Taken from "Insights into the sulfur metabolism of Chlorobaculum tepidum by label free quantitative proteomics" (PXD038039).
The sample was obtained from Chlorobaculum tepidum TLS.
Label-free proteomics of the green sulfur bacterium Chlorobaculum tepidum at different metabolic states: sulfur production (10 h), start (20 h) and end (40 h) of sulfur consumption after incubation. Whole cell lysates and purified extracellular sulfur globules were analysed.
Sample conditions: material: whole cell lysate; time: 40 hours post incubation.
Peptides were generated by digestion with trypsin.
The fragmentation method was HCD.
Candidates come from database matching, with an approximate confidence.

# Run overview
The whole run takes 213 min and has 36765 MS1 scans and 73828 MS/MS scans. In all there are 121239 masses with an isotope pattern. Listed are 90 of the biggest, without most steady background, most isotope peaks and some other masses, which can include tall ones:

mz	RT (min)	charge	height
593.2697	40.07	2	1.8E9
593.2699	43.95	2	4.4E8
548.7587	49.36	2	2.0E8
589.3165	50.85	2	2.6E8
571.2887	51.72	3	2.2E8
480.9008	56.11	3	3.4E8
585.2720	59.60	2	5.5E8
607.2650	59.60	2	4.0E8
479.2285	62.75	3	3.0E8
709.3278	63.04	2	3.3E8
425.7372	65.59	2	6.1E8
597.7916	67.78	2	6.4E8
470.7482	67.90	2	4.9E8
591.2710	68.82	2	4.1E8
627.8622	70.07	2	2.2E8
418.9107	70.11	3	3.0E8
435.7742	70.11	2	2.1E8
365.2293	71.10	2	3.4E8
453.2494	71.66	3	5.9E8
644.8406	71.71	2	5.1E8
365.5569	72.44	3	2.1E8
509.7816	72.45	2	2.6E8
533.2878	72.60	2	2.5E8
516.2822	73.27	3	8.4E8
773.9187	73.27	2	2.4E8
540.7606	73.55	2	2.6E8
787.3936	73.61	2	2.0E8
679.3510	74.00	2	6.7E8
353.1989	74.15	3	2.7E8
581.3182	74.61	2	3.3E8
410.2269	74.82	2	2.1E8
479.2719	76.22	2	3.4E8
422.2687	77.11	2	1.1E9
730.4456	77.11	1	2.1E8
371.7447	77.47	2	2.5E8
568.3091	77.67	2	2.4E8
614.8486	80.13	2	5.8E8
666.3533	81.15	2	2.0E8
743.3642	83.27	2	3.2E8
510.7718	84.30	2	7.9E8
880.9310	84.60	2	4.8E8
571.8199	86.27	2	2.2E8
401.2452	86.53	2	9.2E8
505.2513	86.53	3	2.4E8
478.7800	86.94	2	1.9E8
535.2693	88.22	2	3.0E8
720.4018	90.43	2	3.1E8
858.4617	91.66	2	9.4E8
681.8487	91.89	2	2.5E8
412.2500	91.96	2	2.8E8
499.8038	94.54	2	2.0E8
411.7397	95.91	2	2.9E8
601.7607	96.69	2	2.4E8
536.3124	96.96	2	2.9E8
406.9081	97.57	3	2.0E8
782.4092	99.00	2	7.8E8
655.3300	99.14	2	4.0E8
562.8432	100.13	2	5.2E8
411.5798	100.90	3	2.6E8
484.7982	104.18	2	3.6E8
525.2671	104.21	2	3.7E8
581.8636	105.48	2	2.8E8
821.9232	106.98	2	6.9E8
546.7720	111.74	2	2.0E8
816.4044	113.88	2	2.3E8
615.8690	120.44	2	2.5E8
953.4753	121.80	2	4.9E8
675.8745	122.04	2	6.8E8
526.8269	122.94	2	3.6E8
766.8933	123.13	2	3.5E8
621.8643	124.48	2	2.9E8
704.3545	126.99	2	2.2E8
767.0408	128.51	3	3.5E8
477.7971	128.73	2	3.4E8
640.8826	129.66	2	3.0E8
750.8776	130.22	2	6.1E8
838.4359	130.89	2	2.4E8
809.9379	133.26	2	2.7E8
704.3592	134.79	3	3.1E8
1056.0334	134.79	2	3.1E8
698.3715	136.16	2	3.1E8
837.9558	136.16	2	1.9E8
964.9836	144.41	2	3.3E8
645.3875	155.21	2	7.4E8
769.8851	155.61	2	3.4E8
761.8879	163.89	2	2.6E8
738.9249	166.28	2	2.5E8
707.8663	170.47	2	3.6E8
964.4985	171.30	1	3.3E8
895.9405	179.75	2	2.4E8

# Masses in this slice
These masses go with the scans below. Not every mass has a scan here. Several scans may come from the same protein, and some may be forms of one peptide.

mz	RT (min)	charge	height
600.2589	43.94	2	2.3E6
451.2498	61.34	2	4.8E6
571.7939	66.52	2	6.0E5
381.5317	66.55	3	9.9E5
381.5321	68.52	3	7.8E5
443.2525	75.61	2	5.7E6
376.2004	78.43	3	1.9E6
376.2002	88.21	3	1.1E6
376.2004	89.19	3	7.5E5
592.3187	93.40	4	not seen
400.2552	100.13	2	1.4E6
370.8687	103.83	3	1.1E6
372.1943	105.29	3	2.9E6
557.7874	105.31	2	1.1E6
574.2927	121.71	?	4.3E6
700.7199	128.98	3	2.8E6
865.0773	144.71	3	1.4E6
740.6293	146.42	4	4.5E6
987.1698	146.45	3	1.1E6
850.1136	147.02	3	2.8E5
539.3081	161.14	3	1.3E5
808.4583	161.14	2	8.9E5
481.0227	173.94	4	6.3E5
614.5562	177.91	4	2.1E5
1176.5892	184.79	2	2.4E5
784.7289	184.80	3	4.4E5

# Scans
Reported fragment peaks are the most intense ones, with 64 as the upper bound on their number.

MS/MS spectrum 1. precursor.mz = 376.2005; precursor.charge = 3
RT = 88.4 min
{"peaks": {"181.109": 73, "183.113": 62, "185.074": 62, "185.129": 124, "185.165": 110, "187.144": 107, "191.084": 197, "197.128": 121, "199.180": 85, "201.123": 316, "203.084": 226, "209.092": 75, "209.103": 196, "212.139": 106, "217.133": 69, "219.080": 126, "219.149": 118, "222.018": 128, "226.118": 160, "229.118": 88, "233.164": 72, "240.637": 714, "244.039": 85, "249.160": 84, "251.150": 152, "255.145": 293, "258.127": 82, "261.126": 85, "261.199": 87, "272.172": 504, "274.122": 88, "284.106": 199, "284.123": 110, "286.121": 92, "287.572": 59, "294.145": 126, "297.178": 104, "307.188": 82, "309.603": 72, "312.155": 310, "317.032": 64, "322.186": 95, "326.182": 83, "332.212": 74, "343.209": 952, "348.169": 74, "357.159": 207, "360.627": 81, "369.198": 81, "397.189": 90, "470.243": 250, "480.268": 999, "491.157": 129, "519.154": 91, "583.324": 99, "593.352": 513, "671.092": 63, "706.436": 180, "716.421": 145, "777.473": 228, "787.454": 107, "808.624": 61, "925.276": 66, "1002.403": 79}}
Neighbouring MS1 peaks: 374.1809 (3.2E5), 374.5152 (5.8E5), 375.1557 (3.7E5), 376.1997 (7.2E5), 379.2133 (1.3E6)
Suggested sequence: M(ox)AMALLHAPR
Confidence in the match: low, 55%
Next best: MAM(ox)ALLHAPR (low, 45%)
The peaks do not settle the modification site.
Labelled peaks for the first candidate: internal HA-CO at 181.109; internal AL at 185.129; a2 at 191.084; internal AM at 203.084; internal HA at 209.103; b2 at 219.080; y4²⁺ at 240.637; internal LH at 251.150; y2-NH3 at 255.145; y2 at 272.172; internal AMA at 274.122; b3-CH4SO at 286.121; y5²⁺ at 297.178; internal LHA at 322.186; y3-NH3 at 326.182; y3 at 343.209; b4-CH4SO at 357.159; b5-CH4SO at 470.243; y4 at 480.268; b6-CH4SO at 583.324; y5 at 593.352; y6 at 706.436; y7 at 777.473

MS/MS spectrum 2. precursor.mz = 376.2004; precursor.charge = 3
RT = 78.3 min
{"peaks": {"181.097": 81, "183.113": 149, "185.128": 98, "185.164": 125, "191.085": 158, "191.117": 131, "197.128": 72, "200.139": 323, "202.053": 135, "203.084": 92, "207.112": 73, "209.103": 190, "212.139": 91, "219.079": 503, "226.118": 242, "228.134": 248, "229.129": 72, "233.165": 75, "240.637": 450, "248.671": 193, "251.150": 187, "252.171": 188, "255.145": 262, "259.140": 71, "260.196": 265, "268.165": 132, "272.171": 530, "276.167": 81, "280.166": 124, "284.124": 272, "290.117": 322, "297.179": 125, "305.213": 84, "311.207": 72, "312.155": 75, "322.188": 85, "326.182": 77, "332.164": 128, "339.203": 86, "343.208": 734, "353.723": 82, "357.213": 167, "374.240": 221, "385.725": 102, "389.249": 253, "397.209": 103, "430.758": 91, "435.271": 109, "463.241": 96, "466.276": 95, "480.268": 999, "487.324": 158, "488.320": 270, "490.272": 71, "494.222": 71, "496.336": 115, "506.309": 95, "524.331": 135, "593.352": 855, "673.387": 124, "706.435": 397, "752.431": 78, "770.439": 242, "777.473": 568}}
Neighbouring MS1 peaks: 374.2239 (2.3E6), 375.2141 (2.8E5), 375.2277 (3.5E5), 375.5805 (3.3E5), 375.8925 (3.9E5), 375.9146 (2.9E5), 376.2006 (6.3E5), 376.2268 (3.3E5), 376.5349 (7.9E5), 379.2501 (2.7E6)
Suggested sequence: M(ox)AMALLHAPR
Confidence in the match: fairly high, 90%
Next best: MAM(ox)ALLHAPR (very low, 5%)
The peaks do not settle the modification site.
Labelled peaks for the first candidate: internal AL at 185.128; a2 at 191.085; internal AM at 203.084; internal HA at 209.103; b2 at 219.079; y4²⁺ at 240.637; internal LH at 251.150; y2-NH3 at 255.145; y2 at 272.171; y5²⁺ at 297.179; internal LHA at 322.188; y3-NH3 at 326.182; y3 at 343.208; y6²⁺ at 353.723; internal ALLH at 435.271; y4-NH3 at 463.241; y4 at 480.268; y5 at 593.352; y6 at 706.435; y7 at 777.473
Probably co-isolated: NIKPGELNLK/3 at m/z 375.89, with b2 at 228.134; y2 at 260.196; y3 at 374.240; y4 at 487.324; y6 at 673.387; b7 at 752.431; y7 at 770.439

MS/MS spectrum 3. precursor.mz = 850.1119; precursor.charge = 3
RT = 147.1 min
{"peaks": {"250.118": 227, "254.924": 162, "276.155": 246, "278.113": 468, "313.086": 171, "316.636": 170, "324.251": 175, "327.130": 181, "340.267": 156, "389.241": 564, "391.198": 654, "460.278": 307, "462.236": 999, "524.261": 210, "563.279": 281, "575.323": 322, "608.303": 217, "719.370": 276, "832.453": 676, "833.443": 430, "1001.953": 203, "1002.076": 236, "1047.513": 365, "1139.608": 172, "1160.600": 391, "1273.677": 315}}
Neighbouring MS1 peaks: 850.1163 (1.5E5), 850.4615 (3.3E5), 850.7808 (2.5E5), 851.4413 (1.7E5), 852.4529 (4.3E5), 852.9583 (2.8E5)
Suggested sequence: IVEHEPNIDLLQDTVIGVSANSGK
Confidence in the match: fairly high, 90%
Labelled peaks: b9²⁺ at 524.261; y6 at 563.279; b5 at 608.303; y8 at 719.370; y9 at 832.453; b9 at 1047.513; b10 at 1160.600; b11 at 1273.677

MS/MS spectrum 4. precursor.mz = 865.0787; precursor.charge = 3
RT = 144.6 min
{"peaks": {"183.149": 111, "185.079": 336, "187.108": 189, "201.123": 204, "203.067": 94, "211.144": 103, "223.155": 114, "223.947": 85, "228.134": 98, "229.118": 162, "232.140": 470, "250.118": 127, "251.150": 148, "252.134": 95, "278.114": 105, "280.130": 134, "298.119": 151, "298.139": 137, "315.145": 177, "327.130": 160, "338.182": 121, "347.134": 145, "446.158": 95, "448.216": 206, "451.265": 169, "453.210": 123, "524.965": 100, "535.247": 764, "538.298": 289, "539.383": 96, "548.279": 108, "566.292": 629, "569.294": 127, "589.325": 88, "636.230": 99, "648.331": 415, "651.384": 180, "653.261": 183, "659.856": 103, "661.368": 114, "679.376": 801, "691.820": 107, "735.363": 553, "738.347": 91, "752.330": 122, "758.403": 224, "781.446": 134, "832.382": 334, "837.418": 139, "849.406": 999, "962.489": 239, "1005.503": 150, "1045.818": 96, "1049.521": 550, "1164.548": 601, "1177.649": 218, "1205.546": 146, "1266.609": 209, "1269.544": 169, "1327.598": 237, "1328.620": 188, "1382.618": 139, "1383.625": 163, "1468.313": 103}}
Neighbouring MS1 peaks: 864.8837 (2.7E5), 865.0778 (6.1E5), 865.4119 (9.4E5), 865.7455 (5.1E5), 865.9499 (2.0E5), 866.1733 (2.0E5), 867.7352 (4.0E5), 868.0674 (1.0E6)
Suggested sequence: LDSLHIPDNFNYDSLNSLSSEGR
Confidence in the match: high, 99%
Labelled peaks: internal IP-CO at 183.149; a2 at 201.123; internal DS at 203.067; internal IP at 211.144; internal LH-CO at 223.155; internal LN at 228.134; b2 at 229.118; y2 at 232.140; internal NY-CO at 250.118; internal LH at 251.150; internal NY at 278.114; b3-H2O at 298.139; internal PDN at 327.130; internal SLH at 338.182; y4 at 448.216; internal SLHI at 451.265; internal DSLH at 453.210; y5 at 535.247; a5 at 538.298; b5-H2O at 548.279; b5 at 566.292; y6 at 648.331; a6 at 651.384; b6-H2O at 661.368; b6 at 679.376; y7 at 735.363; y8-NH3 at 832.382; y8 at 849.406; y9 at 962.489; b9 at 1005.503; y10 at 1049.521; y11 at 1164.548; b11 at 1266.609

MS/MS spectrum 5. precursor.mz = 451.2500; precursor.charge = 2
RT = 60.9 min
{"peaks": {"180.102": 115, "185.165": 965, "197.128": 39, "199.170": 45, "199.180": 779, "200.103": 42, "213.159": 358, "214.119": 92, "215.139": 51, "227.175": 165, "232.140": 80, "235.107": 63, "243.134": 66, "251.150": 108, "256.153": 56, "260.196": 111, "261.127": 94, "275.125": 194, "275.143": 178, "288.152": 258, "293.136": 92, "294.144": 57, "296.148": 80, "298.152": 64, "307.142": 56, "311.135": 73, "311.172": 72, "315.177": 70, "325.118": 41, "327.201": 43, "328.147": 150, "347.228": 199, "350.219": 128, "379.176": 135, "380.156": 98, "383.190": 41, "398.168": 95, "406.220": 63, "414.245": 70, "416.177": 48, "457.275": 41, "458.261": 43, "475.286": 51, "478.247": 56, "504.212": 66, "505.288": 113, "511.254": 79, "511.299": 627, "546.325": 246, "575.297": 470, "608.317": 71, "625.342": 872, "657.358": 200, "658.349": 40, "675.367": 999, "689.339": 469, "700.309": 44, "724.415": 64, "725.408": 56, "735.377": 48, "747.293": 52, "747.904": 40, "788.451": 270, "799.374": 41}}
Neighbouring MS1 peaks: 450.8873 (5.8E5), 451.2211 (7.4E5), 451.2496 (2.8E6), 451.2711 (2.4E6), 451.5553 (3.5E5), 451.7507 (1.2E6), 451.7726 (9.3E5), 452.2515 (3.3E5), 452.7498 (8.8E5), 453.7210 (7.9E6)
Suggested sequence: LVNPVM(ox)GR
Confidence in the match: high, 99%
Labelled peaks: a2 at 185.165; b2 at 213.159; y2 at 232.140; y5-CH4SO²⁺ at 256.153; y5²⁺ at 288.152; internal VNP at 311.172; y3-CH4SO at 315.177; b3 at 327.201; y3 at 379.176; y4-CH4SO at 414.245; y4 at 478.247; y5-CH4SO at 511.299; y5 at 575.297; y6-CH4SO at 625.342; y6 at 689.339; y7-CH4SO at 724.415
Probably co-isolated: IIEAQSLK/2 at m/z 451.27, with b2 at 227.175; y2 at 260.196; y3 at 347.228; y4 at 475.286; y5 at 546.325; y6 at 675.367; y7 at 788.451

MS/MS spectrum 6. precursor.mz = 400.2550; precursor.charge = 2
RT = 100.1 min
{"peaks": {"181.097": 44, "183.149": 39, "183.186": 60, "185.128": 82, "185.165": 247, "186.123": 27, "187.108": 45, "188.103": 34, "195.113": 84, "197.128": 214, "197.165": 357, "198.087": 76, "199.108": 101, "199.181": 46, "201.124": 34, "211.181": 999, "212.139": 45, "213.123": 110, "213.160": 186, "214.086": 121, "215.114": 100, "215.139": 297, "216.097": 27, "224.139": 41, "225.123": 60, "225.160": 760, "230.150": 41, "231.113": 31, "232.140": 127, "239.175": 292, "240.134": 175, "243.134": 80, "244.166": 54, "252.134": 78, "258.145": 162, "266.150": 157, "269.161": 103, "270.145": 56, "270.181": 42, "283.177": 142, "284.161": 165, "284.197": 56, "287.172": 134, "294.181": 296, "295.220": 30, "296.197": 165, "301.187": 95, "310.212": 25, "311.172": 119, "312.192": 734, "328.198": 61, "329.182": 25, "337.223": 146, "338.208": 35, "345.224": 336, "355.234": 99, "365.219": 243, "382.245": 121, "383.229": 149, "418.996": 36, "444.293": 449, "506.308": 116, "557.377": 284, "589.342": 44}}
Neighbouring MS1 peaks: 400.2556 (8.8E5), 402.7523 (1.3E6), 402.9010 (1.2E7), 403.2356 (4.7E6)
Suggested sequence: ELIVLGR
Confidence in the match: high, 98%
Labelled peaks: y2-NH3 at 215.114; a2 at 215.139; b2-H2O at 225.123; y2 at 232.140; b2 at 243.134; y3-NH3 at 328.198; b3-H2O at 338.208; y3 at 345.224; y4 at 444.293; y5 at 557.377

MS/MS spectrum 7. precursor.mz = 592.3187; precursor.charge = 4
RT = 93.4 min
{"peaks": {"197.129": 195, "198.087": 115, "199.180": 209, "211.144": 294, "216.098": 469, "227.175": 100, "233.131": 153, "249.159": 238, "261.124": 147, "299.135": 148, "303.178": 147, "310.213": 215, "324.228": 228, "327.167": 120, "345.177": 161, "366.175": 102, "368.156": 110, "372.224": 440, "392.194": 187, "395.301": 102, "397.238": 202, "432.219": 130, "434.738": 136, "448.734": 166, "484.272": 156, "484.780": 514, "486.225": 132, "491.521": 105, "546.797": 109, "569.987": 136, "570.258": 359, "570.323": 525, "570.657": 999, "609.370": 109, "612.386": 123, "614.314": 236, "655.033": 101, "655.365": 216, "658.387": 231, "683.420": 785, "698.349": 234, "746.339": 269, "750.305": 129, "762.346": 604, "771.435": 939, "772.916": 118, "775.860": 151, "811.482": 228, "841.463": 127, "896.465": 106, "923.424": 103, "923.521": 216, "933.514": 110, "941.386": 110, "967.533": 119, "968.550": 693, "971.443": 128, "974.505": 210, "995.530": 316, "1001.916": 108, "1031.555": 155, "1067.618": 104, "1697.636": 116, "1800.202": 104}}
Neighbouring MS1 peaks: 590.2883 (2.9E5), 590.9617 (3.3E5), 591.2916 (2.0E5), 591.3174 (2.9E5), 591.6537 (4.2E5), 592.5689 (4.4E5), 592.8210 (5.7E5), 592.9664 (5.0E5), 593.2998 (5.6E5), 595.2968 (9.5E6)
Suggested sequence: TNTSPGLYGTHGLVPVNGTKPAGK
Confidence in the match: fairly high, 90%
Labelled peaks: b2-H2O at 198.087; b2 at 216.098; b3-H2O at 299.135; y4 at 372.224; y10²⁺ at 484.780; y20³⁺ at 655.033; y20³⁺ 13C at 655.365; y7 at 658.387; y19²⁺ at 933.514; y10 at 968.550; y11 at 1067.618

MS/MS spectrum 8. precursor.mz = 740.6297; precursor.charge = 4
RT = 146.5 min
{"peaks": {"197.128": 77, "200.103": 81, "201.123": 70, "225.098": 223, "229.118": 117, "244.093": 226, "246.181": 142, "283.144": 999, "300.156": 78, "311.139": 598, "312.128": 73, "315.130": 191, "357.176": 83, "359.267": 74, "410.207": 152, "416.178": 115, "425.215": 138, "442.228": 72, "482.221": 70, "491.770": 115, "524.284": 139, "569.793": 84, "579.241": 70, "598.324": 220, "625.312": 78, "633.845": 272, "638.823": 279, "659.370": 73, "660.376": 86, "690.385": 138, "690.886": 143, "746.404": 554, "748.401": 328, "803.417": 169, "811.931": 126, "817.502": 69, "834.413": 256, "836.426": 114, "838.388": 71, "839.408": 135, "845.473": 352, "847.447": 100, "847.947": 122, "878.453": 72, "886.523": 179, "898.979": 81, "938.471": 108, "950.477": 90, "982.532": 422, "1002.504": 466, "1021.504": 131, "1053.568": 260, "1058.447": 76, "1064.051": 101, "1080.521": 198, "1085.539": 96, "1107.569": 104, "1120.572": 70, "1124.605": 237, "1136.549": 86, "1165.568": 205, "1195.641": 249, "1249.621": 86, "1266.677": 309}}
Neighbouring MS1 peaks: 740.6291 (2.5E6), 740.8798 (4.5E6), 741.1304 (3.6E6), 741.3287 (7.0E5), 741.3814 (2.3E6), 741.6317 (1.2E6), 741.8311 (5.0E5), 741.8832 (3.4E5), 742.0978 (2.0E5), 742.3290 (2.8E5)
Suggested sequence: YFVISHSPAYTAQDIAAAAHVSGNELVK
Confidence in the match: high, 99%
Labelled peaks: internal AQ at 200.103; internal IS at 201.123; internal SH at 225.098; internal DI at 229.118; internal QD at 244.093; y2 at 246.181; a2 at 283.144; internal DIA at 300.156; b2 at 311.139; internal SHS at 312.128; internal AQD at 315.130; internal QDI at 357.176; y3 at 359.267; b3 at 410.207; internal TAQD at 416.178; internal ISHS at 425.215; y9²⁺ at 491.770; y12²⁺ at 598.324; y13²⁺ at 633.845; y6 at 659.370; y14²⁺ at 690.385; y14²⁺ 13C at 690.886; y7 at 746.404; y16-NH3²⁺ at 803.417; y16²⁺ at 811.931; b7 at 834.413; y8 at 845.473; y17²⁺ at 847.447; y17²⁺ 13C at 847.947; b27³⁺ at 938.471; y9 at 982.532; b9 at 1002.504; y10 at 1053.568; y11 at 1124.605; b10 at 1165.568; y12 at 1195.641; y13 at 1266.677

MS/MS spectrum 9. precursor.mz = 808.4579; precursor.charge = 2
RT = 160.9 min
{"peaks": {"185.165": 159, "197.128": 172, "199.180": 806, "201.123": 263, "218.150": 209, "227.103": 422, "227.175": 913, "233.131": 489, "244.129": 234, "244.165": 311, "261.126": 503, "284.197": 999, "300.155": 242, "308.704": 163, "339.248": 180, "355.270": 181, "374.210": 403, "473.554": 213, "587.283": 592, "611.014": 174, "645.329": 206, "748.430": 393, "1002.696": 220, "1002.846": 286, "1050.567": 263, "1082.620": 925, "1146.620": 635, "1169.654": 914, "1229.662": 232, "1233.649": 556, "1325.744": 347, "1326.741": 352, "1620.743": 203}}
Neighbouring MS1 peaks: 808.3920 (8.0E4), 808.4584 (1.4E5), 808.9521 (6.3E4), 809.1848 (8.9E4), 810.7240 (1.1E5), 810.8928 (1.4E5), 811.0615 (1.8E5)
Suggested sequence: ILGVSPSDVSILM(ox)IR
Confidence in the match: fairly high, 90%
Labelled peaks: a2 at 199.180; b2 at 227.175; internal GVS at 244.129; b3 at 284.197; internal ILM(ox) at 374.210; y6 at 748.430; y10-CH4SO at 1082.620; y10 at 1146.620; y11-CH4SO at 1169.654; y11 at 1233.649; y13-CH4SO at 1325.744; y13-CH4SO 13C at 1326.741

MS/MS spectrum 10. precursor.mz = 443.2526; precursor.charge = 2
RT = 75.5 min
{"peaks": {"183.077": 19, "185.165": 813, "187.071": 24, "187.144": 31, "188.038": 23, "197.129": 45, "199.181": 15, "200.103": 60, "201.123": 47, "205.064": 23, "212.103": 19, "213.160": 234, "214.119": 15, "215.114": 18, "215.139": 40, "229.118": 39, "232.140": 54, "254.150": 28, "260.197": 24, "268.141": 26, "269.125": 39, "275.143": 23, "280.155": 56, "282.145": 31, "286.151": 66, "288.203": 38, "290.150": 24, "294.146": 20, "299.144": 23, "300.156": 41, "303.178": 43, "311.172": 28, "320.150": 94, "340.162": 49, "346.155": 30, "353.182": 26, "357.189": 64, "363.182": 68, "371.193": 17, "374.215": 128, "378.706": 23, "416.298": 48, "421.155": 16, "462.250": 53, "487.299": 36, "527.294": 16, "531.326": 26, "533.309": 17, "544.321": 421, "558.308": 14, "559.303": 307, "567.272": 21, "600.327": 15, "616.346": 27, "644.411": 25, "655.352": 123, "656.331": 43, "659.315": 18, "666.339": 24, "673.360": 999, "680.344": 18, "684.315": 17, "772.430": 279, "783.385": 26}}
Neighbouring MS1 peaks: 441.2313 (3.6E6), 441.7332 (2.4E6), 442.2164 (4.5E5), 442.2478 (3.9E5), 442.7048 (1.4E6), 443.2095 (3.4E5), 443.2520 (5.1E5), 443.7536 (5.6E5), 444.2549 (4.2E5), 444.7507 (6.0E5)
Relative to scan 5, this peptide measures about 15.99 Da lighter. The peaks in common include scan 5's b2 and y2. Shifted by that mass, divided by the ion's charge: scan 5's y3 to 363.182, y4 to 462.250, y5 to 559.303, y5²⁺ to 280.155.
Suggested sequence: LVNPVMGR
Confidence in the match: high, 99%
Labelled peaks: a2 at 185.165; b2 at 213.160; y2-NH3 at 215.114; y2 at 232.140; y5²⁺ at 280.155; internal VNP at 311.172; y3-NH3 at 346.155; y3 at 363.182; y4 at 462.250; y5 at 559.303

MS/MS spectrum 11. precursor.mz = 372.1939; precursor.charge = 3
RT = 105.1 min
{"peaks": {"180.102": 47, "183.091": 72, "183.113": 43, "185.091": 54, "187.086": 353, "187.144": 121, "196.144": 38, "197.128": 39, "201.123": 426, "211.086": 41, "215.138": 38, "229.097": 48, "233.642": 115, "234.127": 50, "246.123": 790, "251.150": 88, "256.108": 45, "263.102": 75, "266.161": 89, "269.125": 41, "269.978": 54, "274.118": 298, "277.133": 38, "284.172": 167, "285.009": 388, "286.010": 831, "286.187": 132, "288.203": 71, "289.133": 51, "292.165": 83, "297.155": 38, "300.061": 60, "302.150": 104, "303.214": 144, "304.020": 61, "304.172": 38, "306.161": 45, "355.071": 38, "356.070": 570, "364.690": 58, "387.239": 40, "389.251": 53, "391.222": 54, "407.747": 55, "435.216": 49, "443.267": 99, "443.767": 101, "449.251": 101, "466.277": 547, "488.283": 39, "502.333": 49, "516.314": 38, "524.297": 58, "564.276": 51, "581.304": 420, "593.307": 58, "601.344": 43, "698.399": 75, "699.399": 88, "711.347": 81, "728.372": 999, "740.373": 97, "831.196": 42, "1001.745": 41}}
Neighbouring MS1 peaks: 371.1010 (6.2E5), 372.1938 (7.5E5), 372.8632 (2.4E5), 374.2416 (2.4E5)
Suggested sequence: LSWFDYKR
Confidence in the match: high, 99%
Labelled peaks: b2-H2O at 183.113; b2 at 201.123; y3²⁺ at 233.642; y2-NH3 at 286.187; y2 at 303.214; y5²⁺ at 364.690; y3-NH3 at 449.251; y3 at 466.277; y4-NH3 at 564.276; y4 at 581.304; y5-NH3 at 711.347; y5 at 728.372

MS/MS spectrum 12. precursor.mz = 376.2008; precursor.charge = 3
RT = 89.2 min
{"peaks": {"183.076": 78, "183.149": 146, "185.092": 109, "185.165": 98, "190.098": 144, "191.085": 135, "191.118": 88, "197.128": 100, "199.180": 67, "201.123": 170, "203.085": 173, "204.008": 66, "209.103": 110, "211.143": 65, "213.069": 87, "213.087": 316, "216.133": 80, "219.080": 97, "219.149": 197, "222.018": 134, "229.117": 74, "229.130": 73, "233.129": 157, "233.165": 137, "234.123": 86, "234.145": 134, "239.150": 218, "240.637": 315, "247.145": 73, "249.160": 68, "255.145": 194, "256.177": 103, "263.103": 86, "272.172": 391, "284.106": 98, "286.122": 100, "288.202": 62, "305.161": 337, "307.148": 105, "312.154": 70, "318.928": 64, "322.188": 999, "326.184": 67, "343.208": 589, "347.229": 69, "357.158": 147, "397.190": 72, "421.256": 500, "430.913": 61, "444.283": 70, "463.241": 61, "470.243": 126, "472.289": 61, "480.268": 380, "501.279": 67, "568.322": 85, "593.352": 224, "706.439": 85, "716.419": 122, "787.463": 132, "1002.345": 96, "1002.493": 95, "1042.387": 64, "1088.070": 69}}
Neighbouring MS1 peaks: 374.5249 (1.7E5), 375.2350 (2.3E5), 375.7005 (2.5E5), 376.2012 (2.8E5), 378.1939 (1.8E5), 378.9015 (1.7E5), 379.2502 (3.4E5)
The same precursor as scan 2, but 11 min later. A modification may sit on another residue here, which would move the fragments between the two sites. Shared peaks include scan 2's y2, y3, y4, y4²⁺, y5 and y6.
Suggested sequence: MAM(ox)ALLHAPR
Confidence in the match: medium, 65%
Next best: M(ox)AMALLHAPR (very low, 35%)
The peaks do not settle the modification site.
Labelled peaks for the first candidate: b2 at 203.085; y4²⁺ at 240.637; y2-NH3 at 255.145; y2 at 272.172; b3-CH4SO at 286.122; internal LHA at 322.188; y3-NH3 at 326.184; y3 at 343.208; b4-CH4SO at 357.158; y4-NH3 at 463.241; b5-CH4SO at 470.243; y4 at 480.268; y5 at 593.352; y6 at 706.439

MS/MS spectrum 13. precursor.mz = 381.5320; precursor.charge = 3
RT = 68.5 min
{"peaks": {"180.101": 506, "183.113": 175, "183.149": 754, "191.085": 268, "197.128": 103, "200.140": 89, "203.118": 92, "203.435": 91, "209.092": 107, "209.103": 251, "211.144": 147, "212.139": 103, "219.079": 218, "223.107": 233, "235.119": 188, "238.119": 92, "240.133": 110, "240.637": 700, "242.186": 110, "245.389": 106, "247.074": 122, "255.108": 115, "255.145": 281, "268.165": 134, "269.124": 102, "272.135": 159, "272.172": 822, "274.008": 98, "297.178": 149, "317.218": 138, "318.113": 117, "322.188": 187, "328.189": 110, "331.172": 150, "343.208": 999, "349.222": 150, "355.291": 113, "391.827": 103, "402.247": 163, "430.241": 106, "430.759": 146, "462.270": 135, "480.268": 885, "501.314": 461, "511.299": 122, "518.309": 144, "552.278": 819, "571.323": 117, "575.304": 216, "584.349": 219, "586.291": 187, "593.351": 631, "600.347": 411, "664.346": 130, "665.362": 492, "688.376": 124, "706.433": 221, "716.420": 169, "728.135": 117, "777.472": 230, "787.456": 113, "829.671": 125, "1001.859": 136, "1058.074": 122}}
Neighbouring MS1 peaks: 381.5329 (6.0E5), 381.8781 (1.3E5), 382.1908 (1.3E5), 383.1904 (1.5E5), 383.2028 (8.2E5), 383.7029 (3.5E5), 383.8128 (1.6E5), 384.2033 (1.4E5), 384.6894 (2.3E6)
Relative to scan 2, this peptide measures about 15.99 Da heavier. The peaks in common include scan 2's y2, y3, y4, y4²⁺, y5, y5²⁺, y6 and y7.
Suggested sequence: M(ox)AM(ox)ALLHAPR
Confidence in the match: high, 99%
Labelled peaks: a2 at 191.085; b2 at 219.079; y4²⁺ at 240.637; y2-NH3 at 255.145; y2 at 272.172; y5²⁺ at 297.178; internal LHA at 322.188; y3 at 343.208; y4 at 480.268; y5 at 593.351; y6 at 706.433; y7 at 777.472

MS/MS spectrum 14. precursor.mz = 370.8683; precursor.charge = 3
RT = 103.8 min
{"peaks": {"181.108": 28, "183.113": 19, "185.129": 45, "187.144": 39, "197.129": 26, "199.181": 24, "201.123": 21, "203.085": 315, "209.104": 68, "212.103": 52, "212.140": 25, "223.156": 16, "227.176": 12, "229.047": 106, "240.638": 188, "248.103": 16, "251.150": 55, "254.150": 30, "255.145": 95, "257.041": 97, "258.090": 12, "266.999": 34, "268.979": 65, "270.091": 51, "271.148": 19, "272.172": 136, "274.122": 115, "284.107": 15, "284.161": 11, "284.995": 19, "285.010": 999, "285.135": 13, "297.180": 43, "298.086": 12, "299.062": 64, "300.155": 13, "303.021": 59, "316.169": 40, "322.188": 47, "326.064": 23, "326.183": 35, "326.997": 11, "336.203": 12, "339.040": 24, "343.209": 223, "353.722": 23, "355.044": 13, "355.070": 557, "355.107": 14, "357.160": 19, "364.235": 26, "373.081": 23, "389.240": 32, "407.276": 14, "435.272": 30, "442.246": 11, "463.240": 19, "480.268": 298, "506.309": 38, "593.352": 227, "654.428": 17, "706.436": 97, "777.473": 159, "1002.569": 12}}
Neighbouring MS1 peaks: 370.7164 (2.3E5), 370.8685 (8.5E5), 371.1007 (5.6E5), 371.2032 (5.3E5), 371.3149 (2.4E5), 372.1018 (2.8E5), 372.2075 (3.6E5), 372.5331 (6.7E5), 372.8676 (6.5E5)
Against scan 2, this peptide measures about 16.00 Da lighter. The peaks in common include scan 2's y3, y4, y4²⁺, y5, y5²⁺, y6, y6²⁺ and y7. Shifted by that mass: scan 2's b2 to 203.085.
Suggested sequence: MAMALLHAPR
Confidence in the match: high, 99%
Labelled peaks: b2 at 203.085; y4²⁺ at 240.638; y2-NH3 at 255.145; y2 at 272.172; internal AMA at 274.122; y5²⁺ at 297.180; internal MAL at 316.169; internal LHA at 322.188; y3-NH3 at 326.183; y3 at 343.209; y6²⁺ at 353.722; internal LLH at 364.235; y7²⁺ at 389.240; internal ALLH at 435.272; y4-NH3 at 463.240; y4 at 480.268; y5 at 593.352; y6 at 706.436; y7 at 777.473

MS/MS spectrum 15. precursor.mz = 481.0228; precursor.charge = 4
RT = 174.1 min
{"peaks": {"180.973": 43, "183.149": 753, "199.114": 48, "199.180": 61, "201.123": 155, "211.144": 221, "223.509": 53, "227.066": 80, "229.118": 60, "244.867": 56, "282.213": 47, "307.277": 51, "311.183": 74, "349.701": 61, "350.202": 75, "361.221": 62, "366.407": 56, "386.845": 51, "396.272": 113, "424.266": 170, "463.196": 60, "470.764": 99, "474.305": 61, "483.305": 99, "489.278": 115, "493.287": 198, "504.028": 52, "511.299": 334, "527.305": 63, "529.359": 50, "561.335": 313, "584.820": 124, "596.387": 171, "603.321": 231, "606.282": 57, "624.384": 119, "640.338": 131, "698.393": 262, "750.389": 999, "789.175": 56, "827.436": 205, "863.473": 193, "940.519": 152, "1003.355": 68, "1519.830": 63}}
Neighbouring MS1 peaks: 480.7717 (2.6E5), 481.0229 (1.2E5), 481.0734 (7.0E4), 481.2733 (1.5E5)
Suggested sequence: RPGISLQDILEHSLSVR picked at isotope +1
Confidence in the match: high, 99%
Labelled peaks: internal IS at 201.123; internal DI at 229.118; b3 at 311.183; y6²⁺ at 349.701; y6²⁺ 13C at 350.202; y3 at 361.221; a4 at 396.272; b4 at 424.266; y8²⁺ at 470.764; y4 at 474.305; a5 at 483.305; b5-H2O at 493.287; b5 at 511.299; y9²⁺ at 527.305; y5 at 561.335; y10²⁺ at 584.820; a6 at 596.387; b6 at 624.384; y11-NH3²⁺ at 640.338; y6 at 698.393; y7 at 827.436; y8 at 940.519

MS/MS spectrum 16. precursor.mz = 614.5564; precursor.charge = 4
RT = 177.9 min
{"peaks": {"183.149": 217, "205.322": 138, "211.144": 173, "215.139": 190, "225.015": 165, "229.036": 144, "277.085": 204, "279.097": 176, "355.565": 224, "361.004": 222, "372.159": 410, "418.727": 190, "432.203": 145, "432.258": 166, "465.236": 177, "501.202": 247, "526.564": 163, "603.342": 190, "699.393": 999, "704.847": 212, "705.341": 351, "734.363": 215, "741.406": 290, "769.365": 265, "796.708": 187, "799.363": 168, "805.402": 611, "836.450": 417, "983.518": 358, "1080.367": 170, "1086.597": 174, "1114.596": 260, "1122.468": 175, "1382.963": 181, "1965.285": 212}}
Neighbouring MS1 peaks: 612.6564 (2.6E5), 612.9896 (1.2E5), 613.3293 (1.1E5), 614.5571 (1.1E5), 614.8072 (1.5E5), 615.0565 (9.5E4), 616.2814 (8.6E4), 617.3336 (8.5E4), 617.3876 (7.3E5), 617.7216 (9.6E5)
Suggested sequence: M(ox)IRPGYAIEYDFFHPWQIR
Confidence in the match: fairly high, 90%
Labelled peaks: y6²⁺ at 418.727; internal FFH at 432.203; y5 at 699.393; y10²⁺ at 704.847; b6 at 734.363; b7-CH4SO at 741.406; y11²⁺ at 769.365; b7 at 805.402; y6 at 836.450; y7 at 983.518

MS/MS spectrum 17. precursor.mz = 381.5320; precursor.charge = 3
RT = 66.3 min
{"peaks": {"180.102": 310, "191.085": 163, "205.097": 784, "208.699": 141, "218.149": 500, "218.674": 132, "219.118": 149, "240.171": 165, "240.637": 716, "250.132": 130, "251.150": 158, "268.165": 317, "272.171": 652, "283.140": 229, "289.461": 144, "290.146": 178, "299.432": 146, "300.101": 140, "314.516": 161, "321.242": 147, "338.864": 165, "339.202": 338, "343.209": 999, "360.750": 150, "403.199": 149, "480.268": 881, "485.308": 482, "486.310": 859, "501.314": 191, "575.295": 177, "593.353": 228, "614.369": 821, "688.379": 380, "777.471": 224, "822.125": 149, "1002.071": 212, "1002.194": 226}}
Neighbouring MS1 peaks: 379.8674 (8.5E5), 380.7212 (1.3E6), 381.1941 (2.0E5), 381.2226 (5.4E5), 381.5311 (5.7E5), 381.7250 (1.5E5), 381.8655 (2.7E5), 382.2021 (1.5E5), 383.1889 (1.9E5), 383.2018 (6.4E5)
The same precursor as scan 13, but 2 min earlier. Recurring here: scan 13's y2, y3, y4, y4²⁺, y5 and y7.
Suggested sequence: M(ox)AM(ox)ALLHAPR
Confidence in the match: high, 99%
Labelled peaks: a2 at 191.085; y4²⁺ at 240.637; y2 at 272.171; y3 at 343.209; internal AM(ox)AL at 403.199; y4 at 480.268; y5 at 593.353; y7 at 777.471

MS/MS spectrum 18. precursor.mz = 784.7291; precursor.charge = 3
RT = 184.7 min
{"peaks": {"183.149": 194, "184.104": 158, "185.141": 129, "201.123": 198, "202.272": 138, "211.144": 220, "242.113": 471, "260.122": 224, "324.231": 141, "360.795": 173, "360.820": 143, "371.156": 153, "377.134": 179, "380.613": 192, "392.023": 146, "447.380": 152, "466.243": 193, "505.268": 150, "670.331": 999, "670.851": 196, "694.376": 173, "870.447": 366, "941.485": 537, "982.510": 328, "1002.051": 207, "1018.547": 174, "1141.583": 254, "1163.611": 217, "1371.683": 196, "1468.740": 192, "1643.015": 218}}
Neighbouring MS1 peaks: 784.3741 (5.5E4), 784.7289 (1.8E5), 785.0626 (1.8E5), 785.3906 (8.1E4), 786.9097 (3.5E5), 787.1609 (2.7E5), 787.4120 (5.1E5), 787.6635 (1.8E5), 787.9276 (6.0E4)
Suggested sequence: STAEPPVEGLTESLASLGFSFGR
Confidence in the match: fairly high, 90%
Labelled peaks: internal SL at 201.123; b3-H2O at 242.113; b3 at 260.122; b4-H2O at 371.156; y4 at 466.243; y6 at 670.331; y8 at 870.447; y9 at 941.485; y19²⁺ at 982.510; y13 at 1371.683

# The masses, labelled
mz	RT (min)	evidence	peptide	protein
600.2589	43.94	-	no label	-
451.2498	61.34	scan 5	LVNPVM(ox)GR	YbaK/aminoacyl-tRNA synthetase-associated domain-containing protein (Q8KBA6)
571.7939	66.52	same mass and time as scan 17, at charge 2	M(ox)AM(ox)ALLHAPR	YbaK/aminoacyl-tRNA synthetase-associated domain-containing protein (Q8KBA6)
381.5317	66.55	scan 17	M(ox)AM(ox)ALLHAPR	YbaK/aminoacyl-tRNA synthetase-associated domain-containing protein (Q8KBA6)
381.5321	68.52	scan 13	M(ox)AM(ox)ALLHAPR	YbaK/aminoacyl-tRNA synthetase-associated domain-containing protein (Q8KBA6)
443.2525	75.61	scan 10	LVNPVMGR	YbaK/aminoacyl-tRNA synthetase-associated domain-containing protein (Q8KBA6)
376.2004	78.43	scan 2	M(ox)AMALLHAPR (site uncertain)	YbaK/aminoacyl-tRNA synthetase-associated domain-containing protein (Q8KBA6)
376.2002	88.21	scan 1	M(ox)AMALLHAPR (site uncertain)	YbaK/aminoacyl-tRNA synthetase-associated domain-containing protein (Q8KBA6)
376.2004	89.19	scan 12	MAM(ox)ALLHAPR (site uncertain)	YbaK/aminoacyl-tRNA synthetase-associated domain-containing protein (Q8KBA6)
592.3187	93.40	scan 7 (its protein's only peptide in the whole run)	TNTSPGLYGTHGLVPVNGTKPAGK	Uncharacterized protein (Q8KG88) (rests on one peptide)
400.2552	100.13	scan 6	ELIVLGR	mnmG
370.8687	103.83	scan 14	MAMALLHAPR	YbaK/aminoacyl-tRNA synthetase-associated domain-containing protein (Q8KBA6)
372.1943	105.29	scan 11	LSWFDYKR	YbaK/aminoacyl-tRNA synthetase-associated domain-containing protein (Q8KBA6)
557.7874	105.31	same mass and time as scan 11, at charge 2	LSWFDYKR	YbaK/aminoacyl-tRNA synthetase-associated domain-containing protein (Q8KBA6)
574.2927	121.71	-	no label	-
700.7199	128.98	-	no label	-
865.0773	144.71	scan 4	LDSLHIPDNFNYDSLNSLSSEGR	mnmG
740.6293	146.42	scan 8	YFVISHSPAYTAQDIAAAAHVSGNELVK	YbaK/aminoacyl-tRNA synthetase-associated domain-containing protein (Q8KBA6)
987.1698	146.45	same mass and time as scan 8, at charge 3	YFVISHSPAYTAQDIAAAAHVSGNELVK	YbaK/aminoacyl-tRNA synthetase-associated domain-containing protein (Q8KBA6)
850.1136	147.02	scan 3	IVEHEPNIDLLQDTVIGVSANSGK	mnmG
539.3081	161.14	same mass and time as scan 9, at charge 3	ILGVSPSDVSILM(ox)IR	mnmG
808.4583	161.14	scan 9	ILGVSPSDVSILM(ox)IR	mnmG
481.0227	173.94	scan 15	RPGISLQDILEHSLSVR picked at isotope +1	mnmG
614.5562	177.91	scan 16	M(ox)IRPGYAIEYDFFHPWQIR	mnmG
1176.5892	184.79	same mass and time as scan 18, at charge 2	STAEPPVEGLTESLASLGFSFGR	mnmG
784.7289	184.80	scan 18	STAEPPVEGLTESLASLGFSFGR	mnmG

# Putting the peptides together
- Scans 1, 2, 5, 8, 10, 11, 12, 13, 14 and 17: 4 peptides of YbaK/aminoacyl-tRNA synthetase-associated domain-containing protein (CT1883, Q8KBA6). These scans cover residues 17-44, 54-63 and 135-150 of its 155 residues.
- Scans 3, 4, 6, 9, 15, 16 and 18: 7 peptides of tRNA uridine 5-carboxymethylaminomethyl modification enzyme MnmG (mnmG, Q8KA85). These scans cover residues 106-129, 170-192, 332-350, 395-401, 510-526, 565-587 and 604-618 of its 621 residues.